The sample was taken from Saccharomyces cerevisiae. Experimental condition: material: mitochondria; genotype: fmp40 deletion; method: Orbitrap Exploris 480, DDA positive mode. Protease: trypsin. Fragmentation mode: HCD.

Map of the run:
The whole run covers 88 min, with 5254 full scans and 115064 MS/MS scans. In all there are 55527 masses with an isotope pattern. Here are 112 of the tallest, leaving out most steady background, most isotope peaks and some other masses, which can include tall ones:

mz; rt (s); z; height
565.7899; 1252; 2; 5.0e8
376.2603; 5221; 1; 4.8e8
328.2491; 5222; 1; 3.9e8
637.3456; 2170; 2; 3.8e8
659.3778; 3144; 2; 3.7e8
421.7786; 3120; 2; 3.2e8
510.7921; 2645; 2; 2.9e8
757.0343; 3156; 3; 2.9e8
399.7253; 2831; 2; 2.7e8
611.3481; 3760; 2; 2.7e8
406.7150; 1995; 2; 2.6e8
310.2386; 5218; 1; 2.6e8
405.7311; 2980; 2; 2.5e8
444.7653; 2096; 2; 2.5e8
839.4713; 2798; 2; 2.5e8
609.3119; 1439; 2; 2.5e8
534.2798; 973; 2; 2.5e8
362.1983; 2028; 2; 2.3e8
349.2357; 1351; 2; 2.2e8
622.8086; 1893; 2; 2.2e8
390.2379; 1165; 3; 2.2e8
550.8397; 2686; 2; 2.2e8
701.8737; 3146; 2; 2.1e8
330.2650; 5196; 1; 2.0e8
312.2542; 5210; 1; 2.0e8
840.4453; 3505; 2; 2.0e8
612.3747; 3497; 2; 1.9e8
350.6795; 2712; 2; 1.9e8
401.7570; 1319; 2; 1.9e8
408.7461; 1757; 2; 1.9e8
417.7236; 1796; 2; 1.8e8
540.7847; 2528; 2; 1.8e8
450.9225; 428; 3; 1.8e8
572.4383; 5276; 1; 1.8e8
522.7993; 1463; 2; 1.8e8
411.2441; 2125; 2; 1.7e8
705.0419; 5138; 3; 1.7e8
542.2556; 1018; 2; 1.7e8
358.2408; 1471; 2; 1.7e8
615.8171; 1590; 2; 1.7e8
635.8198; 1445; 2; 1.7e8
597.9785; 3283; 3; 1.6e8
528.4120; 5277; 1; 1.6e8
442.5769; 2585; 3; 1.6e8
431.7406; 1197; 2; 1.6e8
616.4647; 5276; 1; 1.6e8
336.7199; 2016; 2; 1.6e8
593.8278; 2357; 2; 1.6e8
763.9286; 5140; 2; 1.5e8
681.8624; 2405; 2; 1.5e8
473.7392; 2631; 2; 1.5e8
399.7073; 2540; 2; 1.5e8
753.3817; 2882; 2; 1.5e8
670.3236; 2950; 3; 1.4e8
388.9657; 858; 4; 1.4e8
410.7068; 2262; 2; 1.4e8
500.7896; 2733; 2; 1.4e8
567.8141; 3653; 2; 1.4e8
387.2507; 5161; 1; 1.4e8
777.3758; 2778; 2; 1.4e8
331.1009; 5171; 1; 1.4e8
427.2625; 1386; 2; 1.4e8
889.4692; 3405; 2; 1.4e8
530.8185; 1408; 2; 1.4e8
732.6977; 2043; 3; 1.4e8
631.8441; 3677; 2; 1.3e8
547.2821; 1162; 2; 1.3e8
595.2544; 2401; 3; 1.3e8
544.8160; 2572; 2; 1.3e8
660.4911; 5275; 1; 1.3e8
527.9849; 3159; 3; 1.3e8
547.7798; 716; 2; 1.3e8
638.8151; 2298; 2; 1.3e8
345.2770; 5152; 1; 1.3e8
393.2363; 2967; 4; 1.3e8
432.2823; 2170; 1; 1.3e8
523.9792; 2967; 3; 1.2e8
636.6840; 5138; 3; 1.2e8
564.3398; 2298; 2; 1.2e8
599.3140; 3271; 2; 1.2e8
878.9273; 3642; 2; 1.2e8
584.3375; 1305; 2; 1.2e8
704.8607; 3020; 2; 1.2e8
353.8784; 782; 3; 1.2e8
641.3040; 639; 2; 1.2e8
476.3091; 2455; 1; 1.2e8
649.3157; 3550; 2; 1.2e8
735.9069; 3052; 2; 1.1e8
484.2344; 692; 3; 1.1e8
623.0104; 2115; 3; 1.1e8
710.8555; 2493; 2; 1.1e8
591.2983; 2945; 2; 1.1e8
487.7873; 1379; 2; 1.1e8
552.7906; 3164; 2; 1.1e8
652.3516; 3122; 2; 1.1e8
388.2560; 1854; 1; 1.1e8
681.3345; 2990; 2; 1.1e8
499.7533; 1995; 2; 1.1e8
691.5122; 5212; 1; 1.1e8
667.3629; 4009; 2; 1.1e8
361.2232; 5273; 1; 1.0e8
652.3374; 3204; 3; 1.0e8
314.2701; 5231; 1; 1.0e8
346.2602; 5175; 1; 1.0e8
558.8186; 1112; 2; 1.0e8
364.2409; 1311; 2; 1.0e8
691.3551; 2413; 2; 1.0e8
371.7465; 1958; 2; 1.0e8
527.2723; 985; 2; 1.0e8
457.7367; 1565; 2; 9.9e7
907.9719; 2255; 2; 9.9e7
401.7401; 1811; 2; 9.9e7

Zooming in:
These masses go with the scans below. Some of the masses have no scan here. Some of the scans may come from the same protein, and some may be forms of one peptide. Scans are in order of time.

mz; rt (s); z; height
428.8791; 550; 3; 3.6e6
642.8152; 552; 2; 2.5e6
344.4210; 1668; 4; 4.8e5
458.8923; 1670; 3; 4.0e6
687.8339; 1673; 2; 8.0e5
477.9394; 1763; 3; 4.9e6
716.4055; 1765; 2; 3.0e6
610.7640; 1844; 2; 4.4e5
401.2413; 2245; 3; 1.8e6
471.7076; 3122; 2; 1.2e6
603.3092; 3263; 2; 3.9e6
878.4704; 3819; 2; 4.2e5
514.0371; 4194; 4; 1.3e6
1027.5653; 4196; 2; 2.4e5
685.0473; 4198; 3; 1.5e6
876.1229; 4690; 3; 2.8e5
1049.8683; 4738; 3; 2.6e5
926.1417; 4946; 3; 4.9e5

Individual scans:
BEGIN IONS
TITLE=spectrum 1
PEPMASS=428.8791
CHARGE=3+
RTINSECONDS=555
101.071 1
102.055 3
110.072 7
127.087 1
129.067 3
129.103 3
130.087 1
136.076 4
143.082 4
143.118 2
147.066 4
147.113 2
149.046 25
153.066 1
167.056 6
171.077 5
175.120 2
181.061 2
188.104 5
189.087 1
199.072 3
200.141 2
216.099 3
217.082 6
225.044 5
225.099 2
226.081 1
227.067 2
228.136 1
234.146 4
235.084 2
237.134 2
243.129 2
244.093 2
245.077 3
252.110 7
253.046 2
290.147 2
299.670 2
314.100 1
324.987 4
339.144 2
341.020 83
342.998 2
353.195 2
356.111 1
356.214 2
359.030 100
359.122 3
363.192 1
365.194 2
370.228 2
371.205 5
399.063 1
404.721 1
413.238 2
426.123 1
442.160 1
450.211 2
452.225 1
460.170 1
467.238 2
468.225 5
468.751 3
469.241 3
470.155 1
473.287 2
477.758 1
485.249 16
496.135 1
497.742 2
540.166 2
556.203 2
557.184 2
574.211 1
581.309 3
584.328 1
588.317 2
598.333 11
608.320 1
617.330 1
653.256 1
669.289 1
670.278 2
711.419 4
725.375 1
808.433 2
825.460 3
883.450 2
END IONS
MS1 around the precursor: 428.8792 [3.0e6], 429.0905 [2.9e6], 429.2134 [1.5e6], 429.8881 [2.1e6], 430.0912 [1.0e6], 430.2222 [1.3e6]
Call: NTDENLINHSK
Probability correct: 0.99
From: NifU-like protein, mitochondrial (NFU1, P32860)
Peak labels:
- immonium E, 102.055
- immonium H, 110.072
- y1-18, 129.103
- y1-17, 130.087
- y1, 147.113
- a2, 188.104
- b2-17, 199.072
- b2, 216.099
- y2, 234.146
- y4^2, 243.129
- y5^2, 299.670
- b3-17, 314.100
- int. NHS, 339.144
- y3-18, 353.195
- y6^2, 356.214
- int. DEN, 359.122
- int. INH, 365.194
- y3, 371.205
- y7-17^2, 404.721
- y7^2, 413.238
- b4-18, 442.160
- int. INHS, 452.225
- b4, 460.170
- y4-18, 467.238
- y4-17, 468.225
- y8-18^2, 468.751
- y8-17^2, 469.241
- y8^2, 477.758
- y4, 485.249
- b5-18, 556.203
- b5-17, 557.184
- b5, 574.211
- y5-17, 581.309
- y5, 598.333
- b6-18, 669.289
- b6-17, 670.278
- y6, 711.419
- y7-17, 808.433
- y7, 825.460

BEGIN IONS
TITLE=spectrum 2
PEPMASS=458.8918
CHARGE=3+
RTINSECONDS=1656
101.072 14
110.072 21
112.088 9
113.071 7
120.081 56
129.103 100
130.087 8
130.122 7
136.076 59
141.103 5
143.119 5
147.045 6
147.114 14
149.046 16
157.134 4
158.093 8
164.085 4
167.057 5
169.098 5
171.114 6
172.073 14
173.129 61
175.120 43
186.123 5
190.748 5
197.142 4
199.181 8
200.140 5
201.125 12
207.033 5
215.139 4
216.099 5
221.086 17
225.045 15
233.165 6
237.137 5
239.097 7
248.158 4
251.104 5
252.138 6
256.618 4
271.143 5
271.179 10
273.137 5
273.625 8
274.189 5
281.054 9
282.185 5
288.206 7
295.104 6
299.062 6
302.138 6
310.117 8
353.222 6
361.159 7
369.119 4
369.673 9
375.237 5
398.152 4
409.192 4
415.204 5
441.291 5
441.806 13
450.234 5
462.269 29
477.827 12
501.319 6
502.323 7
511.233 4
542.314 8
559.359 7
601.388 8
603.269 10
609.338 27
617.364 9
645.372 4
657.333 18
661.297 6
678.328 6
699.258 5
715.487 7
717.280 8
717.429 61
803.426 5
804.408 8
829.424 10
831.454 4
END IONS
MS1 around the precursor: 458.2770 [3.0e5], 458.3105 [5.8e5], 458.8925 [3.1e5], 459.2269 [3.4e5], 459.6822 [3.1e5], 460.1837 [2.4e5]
Call: N[Deamidated]GHVHGYFSSLR
Probability correct: 0.90
From: Alanine--glyoxylate aminotransferase 1 (AGX1, P43567)
Peak labels:
- immonium H, 110.072
- immonium R-17, 112.088
- immonium F, 120.081
- immonium Y, 136.076
- b3-17^2, 147.045
- y1-17, 158.093
- y1, 175.120
- y2-17, 271.179
- b5^2, 273.625
- y2, 288.206
- b6^2, 302.138
- b3, 310.117
- y3, 375.237
- b4, 409.192
- y4, 462.269
- b6, 603.269
- y5, 609.338
- y7, 829.424

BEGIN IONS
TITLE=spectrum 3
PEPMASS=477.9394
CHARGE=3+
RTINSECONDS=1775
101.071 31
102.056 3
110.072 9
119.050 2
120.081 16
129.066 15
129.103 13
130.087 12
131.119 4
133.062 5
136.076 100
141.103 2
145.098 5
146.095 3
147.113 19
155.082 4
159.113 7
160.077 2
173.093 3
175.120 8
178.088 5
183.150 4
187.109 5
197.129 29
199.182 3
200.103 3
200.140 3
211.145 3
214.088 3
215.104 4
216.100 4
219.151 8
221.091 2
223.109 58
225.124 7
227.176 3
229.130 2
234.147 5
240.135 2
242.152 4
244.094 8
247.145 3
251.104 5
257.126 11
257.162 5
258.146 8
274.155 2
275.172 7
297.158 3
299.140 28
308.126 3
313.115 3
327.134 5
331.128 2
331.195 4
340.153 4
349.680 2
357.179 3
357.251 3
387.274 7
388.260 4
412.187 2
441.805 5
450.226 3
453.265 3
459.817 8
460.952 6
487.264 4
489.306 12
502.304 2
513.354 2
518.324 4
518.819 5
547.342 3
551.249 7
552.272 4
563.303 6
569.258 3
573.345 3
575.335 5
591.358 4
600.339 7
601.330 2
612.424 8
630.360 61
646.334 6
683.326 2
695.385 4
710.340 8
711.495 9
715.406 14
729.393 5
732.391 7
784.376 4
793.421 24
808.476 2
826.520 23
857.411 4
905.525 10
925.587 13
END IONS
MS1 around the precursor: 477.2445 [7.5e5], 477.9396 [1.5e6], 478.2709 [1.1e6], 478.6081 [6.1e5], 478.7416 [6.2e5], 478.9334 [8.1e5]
Call: SYGAQVDVVRPLK
Probability correct: 0.99
From: Alanine--glyoxylate aminotransferase 1 (AGX1, P43567)
Peak labels:
- immonium Q, 101.071
- y1-18, 129.103
- y1-17, 130.087
- immonium Y, 136.076
- y1, 147.113
- a2, 223.109
- b2, 251.104
- int. GAQ, 257.126
- b3, 308.126
- y3, 357.251
- y4, 513.354
- y9-18^2, 518.324
- y9-17^2, 518.819
- y11^2, 591.358
- y5, 612.424
- y6, 711.495
- y7, 826.520
- y8, 925.587

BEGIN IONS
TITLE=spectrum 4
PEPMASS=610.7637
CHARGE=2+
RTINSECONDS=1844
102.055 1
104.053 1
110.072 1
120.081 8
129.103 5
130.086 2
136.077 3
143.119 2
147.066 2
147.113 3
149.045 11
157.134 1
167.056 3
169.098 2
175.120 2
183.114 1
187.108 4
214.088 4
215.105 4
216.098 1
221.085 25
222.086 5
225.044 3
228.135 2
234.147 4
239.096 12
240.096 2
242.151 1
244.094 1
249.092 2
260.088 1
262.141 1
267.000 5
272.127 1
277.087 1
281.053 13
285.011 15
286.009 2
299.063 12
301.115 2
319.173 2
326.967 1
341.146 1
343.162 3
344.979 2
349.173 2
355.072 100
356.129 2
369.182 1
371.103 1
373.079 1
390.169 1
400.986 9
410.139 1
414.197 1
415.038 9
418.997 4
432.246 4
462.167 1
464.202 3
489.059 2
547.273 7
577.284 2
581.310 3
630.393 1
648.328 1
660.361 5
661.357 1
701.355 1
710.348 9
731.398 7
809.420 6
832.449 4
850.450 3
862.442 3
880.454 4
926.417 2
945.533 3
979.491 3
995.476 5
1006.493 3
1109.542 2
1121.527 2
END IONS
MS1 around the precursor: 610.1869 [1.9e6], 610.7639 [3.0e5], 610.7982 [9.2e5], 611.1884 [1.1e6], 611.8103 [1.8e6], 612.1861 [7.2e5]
Call: FM[Oxidation]DYALN[Deamidated]DSK
Probability correct: 0.90
From: Alanine--glyoxylate aminotransferase 1 (AGX1, P43567)
Peak labels:
- immonium M, 104.053
- immonium F, 120.081
- y1-18, 129.103
- y1-17, 130.086
- immonium Y, 136.077
- y1, 147.113
- y2, 234.147
- y3, 349.173
- b3, 410.139
- y4, 464.202
- y5, 577.284
- y6, 648.328
- y8, 926.417

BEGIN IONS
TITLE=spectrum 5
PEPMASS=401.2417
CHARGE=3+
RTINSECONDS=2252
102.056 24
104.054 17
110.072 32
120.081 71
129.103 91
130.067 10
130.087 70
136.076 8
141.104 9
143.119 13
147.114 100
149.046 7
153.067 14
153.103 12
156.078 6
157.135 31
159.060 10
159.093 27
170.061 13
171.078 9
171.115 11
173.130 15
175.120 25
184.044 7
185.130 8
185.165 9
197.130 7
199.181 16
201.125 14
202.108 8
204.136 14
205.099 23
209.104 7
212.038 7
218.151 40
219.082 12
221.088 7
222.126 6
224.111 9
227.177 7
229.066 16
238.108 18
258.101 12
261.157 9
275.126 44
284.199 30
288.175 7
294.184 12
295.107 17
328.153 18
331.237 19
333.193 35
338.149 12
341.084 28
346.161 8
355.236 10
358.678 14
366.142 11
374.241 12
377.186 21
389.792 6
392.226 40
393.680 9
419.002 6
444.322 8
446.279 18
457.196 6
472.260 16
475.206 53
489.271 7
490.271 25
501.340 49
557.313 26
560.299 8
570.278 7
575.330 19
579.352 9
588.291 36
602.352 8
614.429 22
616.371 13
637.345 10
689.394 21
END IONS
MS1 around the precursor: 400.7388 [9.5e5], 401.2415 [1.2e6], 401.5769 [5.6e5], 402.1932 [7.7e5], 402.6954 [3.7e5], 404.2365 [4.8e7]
Call: HHAELLGLIAK
Probability correct: 0.99
From: Aspartyl aminopeptidase 4 (APE4, P38821)
Peak labels:
- immonium E, 102.056
- immonium H, 110.072
- y1-18, 129.103
- y1-17, 130.087
- y1, 147.114
- y2-17, 201.125
- y2, 218.151
- b4^2, 238.108
- b2, 275.126
- int. LLG, 284.199
- b3-18, 328.153
- y3, 331.237
- int. HAE, 338.149
- b3, 346.161
- int. GLIA, 355.236
- y4, 444.322
- b4-18, 457.196
- b4, 475.206
- y5, 501.340
- a5, 560.299
- b5-18, 570.278
- b5, 588.291
- y6, 614.429

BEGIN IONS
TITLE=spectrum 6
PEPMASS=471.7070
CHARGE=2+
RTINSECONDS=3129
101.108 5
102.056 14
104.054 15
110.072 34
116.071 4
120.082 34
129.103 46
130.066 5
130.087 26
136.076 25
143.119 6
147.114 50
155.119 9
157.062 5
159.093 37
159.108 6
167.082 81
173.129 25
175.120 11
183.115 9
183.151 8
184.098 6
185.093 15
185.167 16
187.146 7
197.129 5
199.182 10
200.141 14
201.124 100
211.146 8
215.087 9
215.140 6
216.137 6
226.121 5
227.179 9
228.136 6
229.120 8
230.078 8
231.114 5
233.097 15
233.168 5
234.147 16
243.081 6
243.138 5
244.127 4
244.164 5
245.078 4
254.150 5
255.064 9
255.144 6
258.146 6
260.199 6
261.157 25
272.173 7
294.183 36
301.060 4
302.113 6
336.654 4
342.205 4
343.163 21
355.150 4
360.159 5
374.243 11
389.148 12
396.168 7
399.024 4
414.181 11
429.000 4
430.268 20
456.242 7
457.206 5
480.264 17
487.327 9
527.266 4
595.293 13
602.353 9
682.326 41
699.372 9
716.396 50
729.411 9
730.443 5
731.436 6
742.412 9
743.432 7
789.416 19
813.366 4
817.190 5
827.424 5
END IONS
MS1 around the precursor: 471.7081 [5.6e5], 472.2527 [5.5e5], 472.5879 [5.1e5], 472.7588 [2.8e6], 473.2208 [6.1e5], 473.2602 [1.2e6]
Call: EMSDWFK
Probability correct: 0.99
From: Alanine--glyoxylate aminotransferase 1 (AGX1, P43567)
Peak labels:
- immonium K, 101.108
- a1, 102.056
- immonium M, 104.054
- immonium F, 120.082
- y1-18, 129.103
- y1-17, 130.087
- y1, 147.114
- immonium W, 159.093
- a2, 233.097
- b2-18, 243.081
- y2, 294.183
- int. SDW, 389.148
- y3, 480.264
- y4, 595.293
- y5, 682.326
- y6, 813.366

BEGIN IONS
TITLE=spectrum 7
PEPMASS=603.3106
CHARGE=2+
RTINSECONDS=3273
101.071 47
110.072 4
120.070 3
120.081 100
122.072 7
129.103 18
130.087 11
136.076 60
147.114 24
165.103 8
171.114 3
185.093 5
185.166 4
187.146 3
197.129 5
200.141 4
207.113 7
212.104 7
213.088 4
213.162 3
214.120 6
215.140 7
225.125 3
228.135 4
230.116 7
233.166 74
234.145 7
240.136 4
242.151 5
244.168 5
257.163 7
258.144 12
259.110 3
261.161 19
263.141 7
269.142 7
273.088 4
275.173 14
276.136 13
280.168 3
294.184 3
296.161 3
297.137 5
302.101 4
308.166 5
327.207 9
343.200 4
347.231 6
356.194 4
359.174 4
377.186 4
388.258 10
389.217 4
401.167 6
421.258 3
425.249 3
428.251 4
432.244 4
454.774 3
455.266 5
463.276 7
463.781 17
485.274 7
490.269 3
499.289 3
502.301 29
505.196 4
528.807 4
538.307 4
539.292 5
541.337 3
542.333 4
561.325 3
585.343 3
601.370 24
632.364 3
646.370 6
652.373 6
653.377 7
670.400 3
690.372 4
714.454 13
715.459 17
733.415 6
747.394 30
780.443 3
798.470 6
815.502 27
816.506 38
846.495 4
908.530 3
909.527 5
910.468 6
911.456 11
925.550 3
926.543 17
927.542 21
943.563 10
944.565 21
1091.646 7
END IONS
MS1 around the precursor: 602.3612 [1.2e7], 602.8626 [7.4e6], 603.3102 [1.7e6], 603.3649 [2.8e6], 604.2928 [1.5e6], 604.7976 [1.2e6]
Call: [Gln->pyro-Glu]-QLAYGEDVISK
Probability correct: 0.99
From: NifU-like protein, mitochondrial (NFU1, P32860)
Peak labels:
- immonium Q, 101.071
- y1-18, 129.103
- y1-17, 130.087
- immonium Y, 136.076
- y1, 147.114
- a2, 197.129
- b2-18, 207.113
- b2, 225.125
- y2, 234.145
- b3, 296.161
- y3, 347.231
- y5, 561.325
- y6, 690.372
- y7, 747.394
- y8, 910.468

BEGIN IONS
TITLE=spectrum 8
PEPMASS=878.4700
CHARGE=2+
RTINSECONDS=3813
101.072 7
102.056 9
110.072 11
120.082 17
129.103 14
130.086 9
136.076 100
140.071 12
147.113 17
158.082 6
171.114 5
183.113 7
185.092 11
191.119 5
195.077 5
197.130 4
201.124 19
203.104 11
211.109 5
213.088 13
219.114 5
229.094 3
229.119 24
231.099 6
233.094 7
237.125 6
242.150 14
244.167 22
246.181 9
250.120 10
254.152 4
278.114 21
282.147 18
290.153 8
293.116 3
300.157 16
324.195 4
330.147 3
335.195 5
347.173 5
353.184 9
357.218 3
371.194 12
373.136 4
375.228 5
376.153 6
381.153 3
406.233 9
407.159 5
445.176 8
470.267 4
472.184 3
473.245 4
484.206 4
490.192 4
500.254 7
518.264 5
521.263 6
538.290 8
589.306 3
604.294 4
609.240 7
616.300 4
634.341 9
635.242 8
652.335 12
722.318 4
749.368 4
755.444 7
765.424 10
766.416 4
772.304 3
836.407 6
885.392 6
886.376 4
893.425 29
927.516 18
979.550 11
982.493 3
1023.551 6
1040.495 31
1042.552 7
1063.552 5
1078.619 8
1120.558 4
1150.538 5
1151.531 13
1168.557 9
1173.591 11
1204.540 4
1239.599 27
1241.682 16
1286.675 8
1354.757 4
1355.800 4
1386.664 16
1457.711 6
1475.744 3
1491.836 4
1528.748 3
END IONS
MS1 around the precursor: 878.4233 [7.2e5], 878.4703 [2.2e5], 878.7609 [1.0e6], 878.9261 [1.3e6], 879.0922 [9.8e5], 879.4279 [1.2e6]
Call: EVIQIMDPEQEIALK
Probability correct: 0.90
From: NifU-like protein, mitochondrial (NFU1, P32860)
Peak labels:
- immonium Q, 101.072
- a1, 102.056
- y1-18, 129.103
- y1-17, 130.086
- y1, 147.113
- a2, 201.124
- b2-18, 211.109
- b2, 229.119
- b3-18, 324.195
- b4, 470.267
- y8, 927.516
- y9, 1042.552
- y10, 1173.591
- y11, 1286.675

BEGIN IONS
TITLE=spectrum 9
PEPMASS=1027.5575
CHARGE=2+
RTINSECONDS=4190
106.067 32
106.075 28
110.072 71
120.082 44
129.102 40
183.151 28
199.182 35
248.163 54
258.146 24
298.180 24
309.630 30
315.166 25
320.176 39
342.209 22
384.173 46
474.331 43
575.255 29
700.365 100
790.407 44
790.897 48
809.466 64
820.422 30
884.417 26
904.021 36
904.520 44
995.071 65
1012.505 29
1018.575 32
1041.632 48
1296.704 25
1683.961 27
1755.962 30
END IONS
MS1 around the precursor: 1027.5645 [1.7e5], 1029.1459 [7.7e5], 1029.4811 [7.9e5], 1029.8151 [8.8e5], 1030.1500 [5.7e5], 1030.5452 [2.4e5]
Call: M[Oxidation]VHWNSIKPEIIDLLTK selected as M+1
Probability correct: 0.75
Other candidates: something unlisted (0.25)
From: NifU-like protein, mitochondrial (NFU1, P32860), if the peptide is right
Peak labels:
- immonium H, 110.072
- y1-18, 129.102
- y2, 248.163
- b3-64, 320.176
- b3, 384.173
- y4, 474.331
- b13^2, 790.407
- b7-64, 820.422
- b7, 884.417
- y15^2, 904.021
- y15^2 M+1, 904.520
- precursor-64^2, 995.071
- b8, 1012.505
- y9, 1041.632

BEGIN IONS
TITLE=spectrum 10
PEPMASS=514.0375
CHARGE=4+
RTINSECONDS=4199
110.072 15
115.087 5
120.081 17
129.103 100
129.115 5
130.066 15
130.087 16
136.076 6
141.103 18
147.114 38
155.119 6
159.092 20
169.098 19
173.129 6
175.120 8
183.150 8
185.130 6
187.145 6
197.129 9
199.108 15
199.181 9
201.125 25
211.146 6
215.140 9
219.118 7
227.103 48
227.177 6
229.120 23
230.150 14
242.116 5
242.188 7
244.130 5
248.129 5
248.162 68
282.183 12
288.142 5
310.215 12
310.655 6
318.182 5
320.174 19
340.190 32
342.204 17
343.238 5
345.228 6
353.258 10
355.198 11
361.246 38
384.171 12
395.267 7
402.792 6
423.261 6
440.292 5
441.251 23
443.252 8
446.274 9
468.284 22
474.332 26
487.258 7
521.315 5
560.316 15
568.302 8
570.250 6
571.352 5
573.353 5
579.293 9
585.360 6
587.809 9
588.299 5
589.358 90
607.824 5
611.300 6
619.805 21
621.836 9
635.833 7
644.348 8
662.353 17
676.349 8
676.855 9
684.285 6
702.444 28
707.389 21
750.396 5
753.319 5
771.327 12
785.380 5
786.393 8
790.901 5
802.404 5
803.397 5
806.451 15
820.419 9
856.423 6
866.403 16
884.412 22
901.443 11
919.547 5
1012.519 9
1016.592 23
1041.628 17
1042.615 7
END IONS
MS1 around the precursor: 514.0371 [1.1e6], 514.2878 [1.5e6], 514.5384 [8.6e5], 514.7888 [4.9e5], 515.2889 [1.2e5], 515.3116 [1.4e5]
Call: M[Oxidation]VHWNSIKPEIIDLLTK
Probability correct: 0.99
From: NifU-like protein, mitochondrial (NFU1, P32860)
Peak labels:
- immonium H, 110.072
- y1-18, 129.103
- y1-17, 130.087
- y1, 147.114
- immonium W, 159.092
- a2, 219.118
- y2-18, 230.150
- y2, 248.162
- b3-64, 320.174
- int. PEI, 340.190
- int. IID, 342.204
- y3-18, 343.238
- int. KPE, 355.198
- y3, 361.246
- b3, 384.171
- int. DLLT, 443.252
- int. IKPE, 468.284
- y4, 474.332
- y9^2, 521.315
- int. PEIID, 568.302
- b4, 570.250
- y5-18, 571.352
- y10^2, 585.360
- y5, 589.358
- b10^2, 619.805
- b11^2, 676.349
- b11^2 M+1, 676.855
- y6, 702.444
- b6-18, 753.319
- b6, 771.327
- b7-64, 820.419
- a7, 856.423
- b7-18, 866.403
- b7, 884.412
- b8, 1012.519
- y9, 1041.628

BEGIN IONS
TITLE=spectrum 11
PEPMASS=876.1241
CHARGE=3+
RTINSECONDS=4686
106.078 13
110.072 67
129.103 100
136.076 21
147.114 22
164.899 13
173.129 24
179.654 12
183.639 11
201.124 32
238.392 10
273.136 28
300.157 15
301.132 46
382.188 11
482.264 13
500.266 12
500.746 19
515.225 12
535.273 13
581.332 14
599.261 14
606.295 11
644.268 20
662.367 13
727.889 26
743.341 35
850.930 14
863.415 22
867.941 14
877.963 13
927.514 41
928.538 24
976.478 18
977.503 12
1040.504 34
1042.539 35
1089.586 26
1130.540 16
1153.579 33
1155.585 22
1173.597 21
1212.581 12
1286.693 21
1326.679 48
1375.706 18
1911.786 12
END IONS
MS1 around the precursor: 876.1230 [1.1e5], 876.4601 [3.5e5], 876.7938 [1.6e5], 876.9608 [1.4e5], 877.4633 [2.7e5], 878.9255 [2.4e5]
Compared with scan 8, the neutral mass is about 870.43 Da heavier. Shared peaks include scan 8's y1, y8, y9, y10 and y11.
Call: HYVDEVKEVIQIMDPEQEIALK
Probability correct: 0.90
From: NifU-like protein, mitochondrial (NFU1, P32860)
Peak labels:
- immonium H, 110.072
- y1-18, 129.103
- immonium Y, 136.076
- y1, 147.114
- a2, 273.136
- b2, 301.132
- b3-18, 382.188
- b8^2, 500.746
- b4, 515.225
- b5, 644.268
- b6, 743.341
- y8, 927.514
- y9, 1042.539
- y10-18, 1155.585
- y10, 1173.597
- y11, 1286.693

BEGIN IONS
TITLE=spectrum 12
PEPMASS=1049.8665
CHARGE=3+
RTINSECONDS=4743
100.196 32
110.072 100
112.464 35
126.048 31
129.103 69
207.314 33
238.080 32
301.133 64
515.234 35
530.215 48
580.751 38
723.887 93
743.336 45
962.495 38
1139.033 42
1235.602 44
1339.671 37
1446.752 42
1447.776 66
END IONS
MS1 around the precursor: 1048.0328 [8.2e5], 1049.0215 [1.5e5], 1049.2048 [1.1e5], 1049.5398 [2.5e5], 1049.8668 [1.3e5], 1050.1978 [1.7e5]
Call: HYVDEVKEVIQIMDPEQEIALKEFDK selected as M+2
Probability correct: 0.35
Other candidates: HYVDEVKEVIQ[Deamidated]IMDPEQEIALKEFDK selected as M+1 (0.20); something unlisted (0.45)
The 1 Da shift has two readings: isotope or deamidation.
From: NifU-like protein, mitochondrial (NFU1, P32860), if the peptide is right
Peak labels, assuming the first:
- immonium H, 110.072
- y1-18, 129.103
- b2, 301.133
- b4, 515.234
- y12^2, 723.887
- b6, 743.336
- y12, 1446.752

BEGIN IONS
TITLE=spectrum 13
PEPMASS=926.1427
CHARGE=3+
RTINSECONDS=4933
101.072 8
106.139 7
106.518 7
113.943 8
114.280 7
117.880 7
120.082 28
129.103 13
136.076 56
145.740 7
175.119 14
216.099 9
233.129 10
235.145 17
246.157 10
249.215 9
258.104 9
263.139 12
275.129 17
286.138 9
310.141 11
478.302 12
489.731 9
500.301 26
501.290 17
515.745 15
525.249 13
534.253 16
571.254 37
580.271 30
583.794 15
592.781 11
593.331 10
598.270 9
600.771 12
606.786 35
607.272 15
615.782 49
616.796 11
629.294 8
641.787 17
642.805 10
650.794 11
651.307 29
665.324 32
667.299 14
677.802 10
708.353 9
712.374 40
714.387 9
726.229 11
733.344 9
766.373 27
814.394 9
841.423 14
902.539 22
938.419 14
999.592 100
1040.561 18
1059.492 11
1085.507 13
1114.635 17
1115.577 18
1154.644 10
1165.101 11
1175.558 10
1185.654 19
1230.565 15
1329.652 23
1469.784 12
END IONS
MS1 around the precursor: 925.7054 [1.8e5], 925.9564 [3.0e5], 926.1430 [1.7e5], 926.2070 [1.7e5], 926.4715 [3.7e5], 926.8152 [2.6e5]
Call: YPSNMSAHGLTAVYVADPPDVIAFLK
Probability correct: 0.90
From: Alanine--glyoxylate aminotransferase 1 (AGX1, P43567)
Peak labels:
- immonium F, 120.082
- y1-18, 129.103
- immonium Y, 136.076
- a2, 233.129
- int. VY-28, 235.145
- int. VY, 263.139
- int. DPP, 310.141
- y4, 478.302
- y9^2, 500.301
- b11-18^2, 571.254
- b11^2, 580.271
- y11^2, 593.331
- b12-18^2, 606.786
- b12-17^2, 607.272
- b12^2, 615.782
- b13^2, 665.324
- y8, 902.539
- y9, 999.592
- y20-17^2, 1040.561
- y10, 1114.635
- y11, 1185.654
- b12, 1230.565
- b13, 1329.652

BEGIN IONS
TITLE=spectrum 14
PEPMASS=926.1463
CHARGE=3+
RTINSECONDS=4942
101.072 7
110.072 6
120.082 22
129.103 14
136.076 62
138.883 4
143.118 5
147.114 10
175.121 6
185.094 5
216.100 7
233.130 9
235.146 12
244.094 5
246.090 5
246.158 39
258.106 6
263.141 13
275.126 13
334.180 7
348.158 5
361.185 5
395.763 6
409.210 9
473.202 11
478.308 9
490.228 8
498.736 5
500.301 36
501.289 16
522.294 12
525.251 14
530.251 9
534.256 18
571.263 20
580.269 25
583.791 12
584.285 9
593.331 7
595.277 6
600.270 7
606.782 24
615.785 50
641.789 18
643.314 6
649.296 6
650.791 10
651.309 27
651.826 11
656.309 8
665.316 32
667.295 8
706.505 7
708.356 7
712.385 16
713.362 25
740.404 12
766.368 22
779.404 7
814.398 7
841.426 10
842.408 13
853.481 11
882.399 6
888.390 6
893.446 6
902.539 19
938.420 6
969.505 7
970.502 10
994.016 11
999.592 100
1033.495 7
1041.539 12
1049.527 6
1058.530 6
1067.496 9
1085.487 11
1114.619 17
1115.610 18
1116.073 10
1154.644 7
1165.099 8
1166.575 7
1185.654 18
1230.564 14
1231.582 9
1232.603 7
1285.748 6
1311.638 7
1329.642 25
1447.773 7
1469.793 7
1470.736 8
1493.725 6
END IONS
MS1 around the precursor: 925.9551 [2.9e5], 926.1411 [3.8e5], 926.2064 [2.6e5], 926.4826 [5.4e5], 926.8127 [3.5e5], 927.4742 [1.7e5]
The same precursor as scan 13 and at about the same time. The peaks in common include that scan's b13^2, y4, y8, y9, y9^2, y10, y11 and y11^2.
Call: YPSNMSAHGLTAVYVADPPDVIAFLK
Probability correct: 0.90
From: Alanine--glyoxylate aminotransferase 1 (AGX1, P43567)
Peak labels:
- immonium H, 110.072
- immonium F, 120.082
- y1-18, 129.103
- immonium Y, 136.076
- y1, 147.114
- int. PS, 185.094
- a2, 233.130
- int. VY-28, 235.146
- int. NM, 246.090
- int. VY, 263.141
- int. AVY, 334.180
- b3, 348.158
- int. PPDV, 409.210
- b9^2, 473.202
- y4, 478.308
- y9^2, 500.301
- int. PPDVI, 522.294
- b11-18^2, 571.263
- b11^2, 580.269
- y11^2, 593.331
- b12-18^2, 606.782
- b12^2, 615.785
- b13-18^2, 656.309
- b13^2, 665.316
- y8, 902.539
- y9, 999.592
- y10, 1114.619
- y11, 1185.654
- b12, 1230.564
- b13-18, 1311.638
- b13, 1329.642
- y13, 1447.773

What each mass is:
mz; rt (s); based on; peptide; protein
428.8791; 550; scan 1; NTDENLINHSK; NFU1
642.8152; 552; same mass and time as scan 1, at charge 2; NTDENLINHSK; NFU1
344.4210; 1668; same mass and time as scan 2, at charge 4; N[Deamidated]GHVHGYFSSLR; AGX1
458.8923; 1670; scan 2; N[Deamidated]GHVHGYFSSLR; AGX1
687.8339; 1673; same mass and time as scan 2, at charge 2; N[Deamidated]GHVHGYFSSLR; AGX1
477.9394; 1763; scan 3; SYGAQVDVVRPLK; AGX1
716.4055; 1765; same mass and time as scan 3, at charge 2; SYGAQVDVVRPLK; AGX1
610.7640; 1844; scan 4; FM[Oxidation]DYALN[Deamidated]DSK; AGX1
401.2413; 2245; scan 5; HHAELLGLIAK; APE4
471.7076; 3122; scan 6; EMSDWFK; AGX1
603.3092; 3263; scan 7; [Gln->pyro-Glu]-QLAYGEDVISK; NFU1
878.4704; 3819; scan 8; EVIQIMDPEQEIALK; NFU1
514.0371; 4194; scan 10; M[Oxidation]VHWNSIKPEIIDLLTK; NFU1
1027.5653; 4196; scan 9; M[Oxidation]VHWNSIKPEIIDLLTK selected as M+1 (uncertain); NFU1, if the peptide is right
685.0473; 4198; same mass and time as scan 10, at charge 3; M[Oxidation]VHWNSIKPEIIDLLTK; NFU1
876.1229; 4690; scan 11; HYVDEVKEVIQIMDPEQEIALK; NFU1
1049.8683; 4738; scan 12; HYVDEVKEVIQIMDPEQEIALKEFDK selected as M+2 (only a guess); NFU1, if the peptide is right
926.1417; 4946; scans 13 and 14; YPSNMSAHGLTAVYVADPPDVIAFLK; AGX1

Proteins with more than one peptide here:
- Scans 1, 7, 8, 10 and 11: 5 peptides of NifU-like protein, mitochondrial (NFU1, P32860). These scans cover residues 57-67, 96-123 and 216-237 of its 256 residues. Scans 9 and 12 may belong here too.
- Scans 2, 3, 4, 6, 13 and 14: 5 peptides of Alanine--glyoxylate aminotransferase 1 (AGX1, P43567). These scans cover residues 107-119, 218-239, 288-294 and 309-334 of its 385 residues.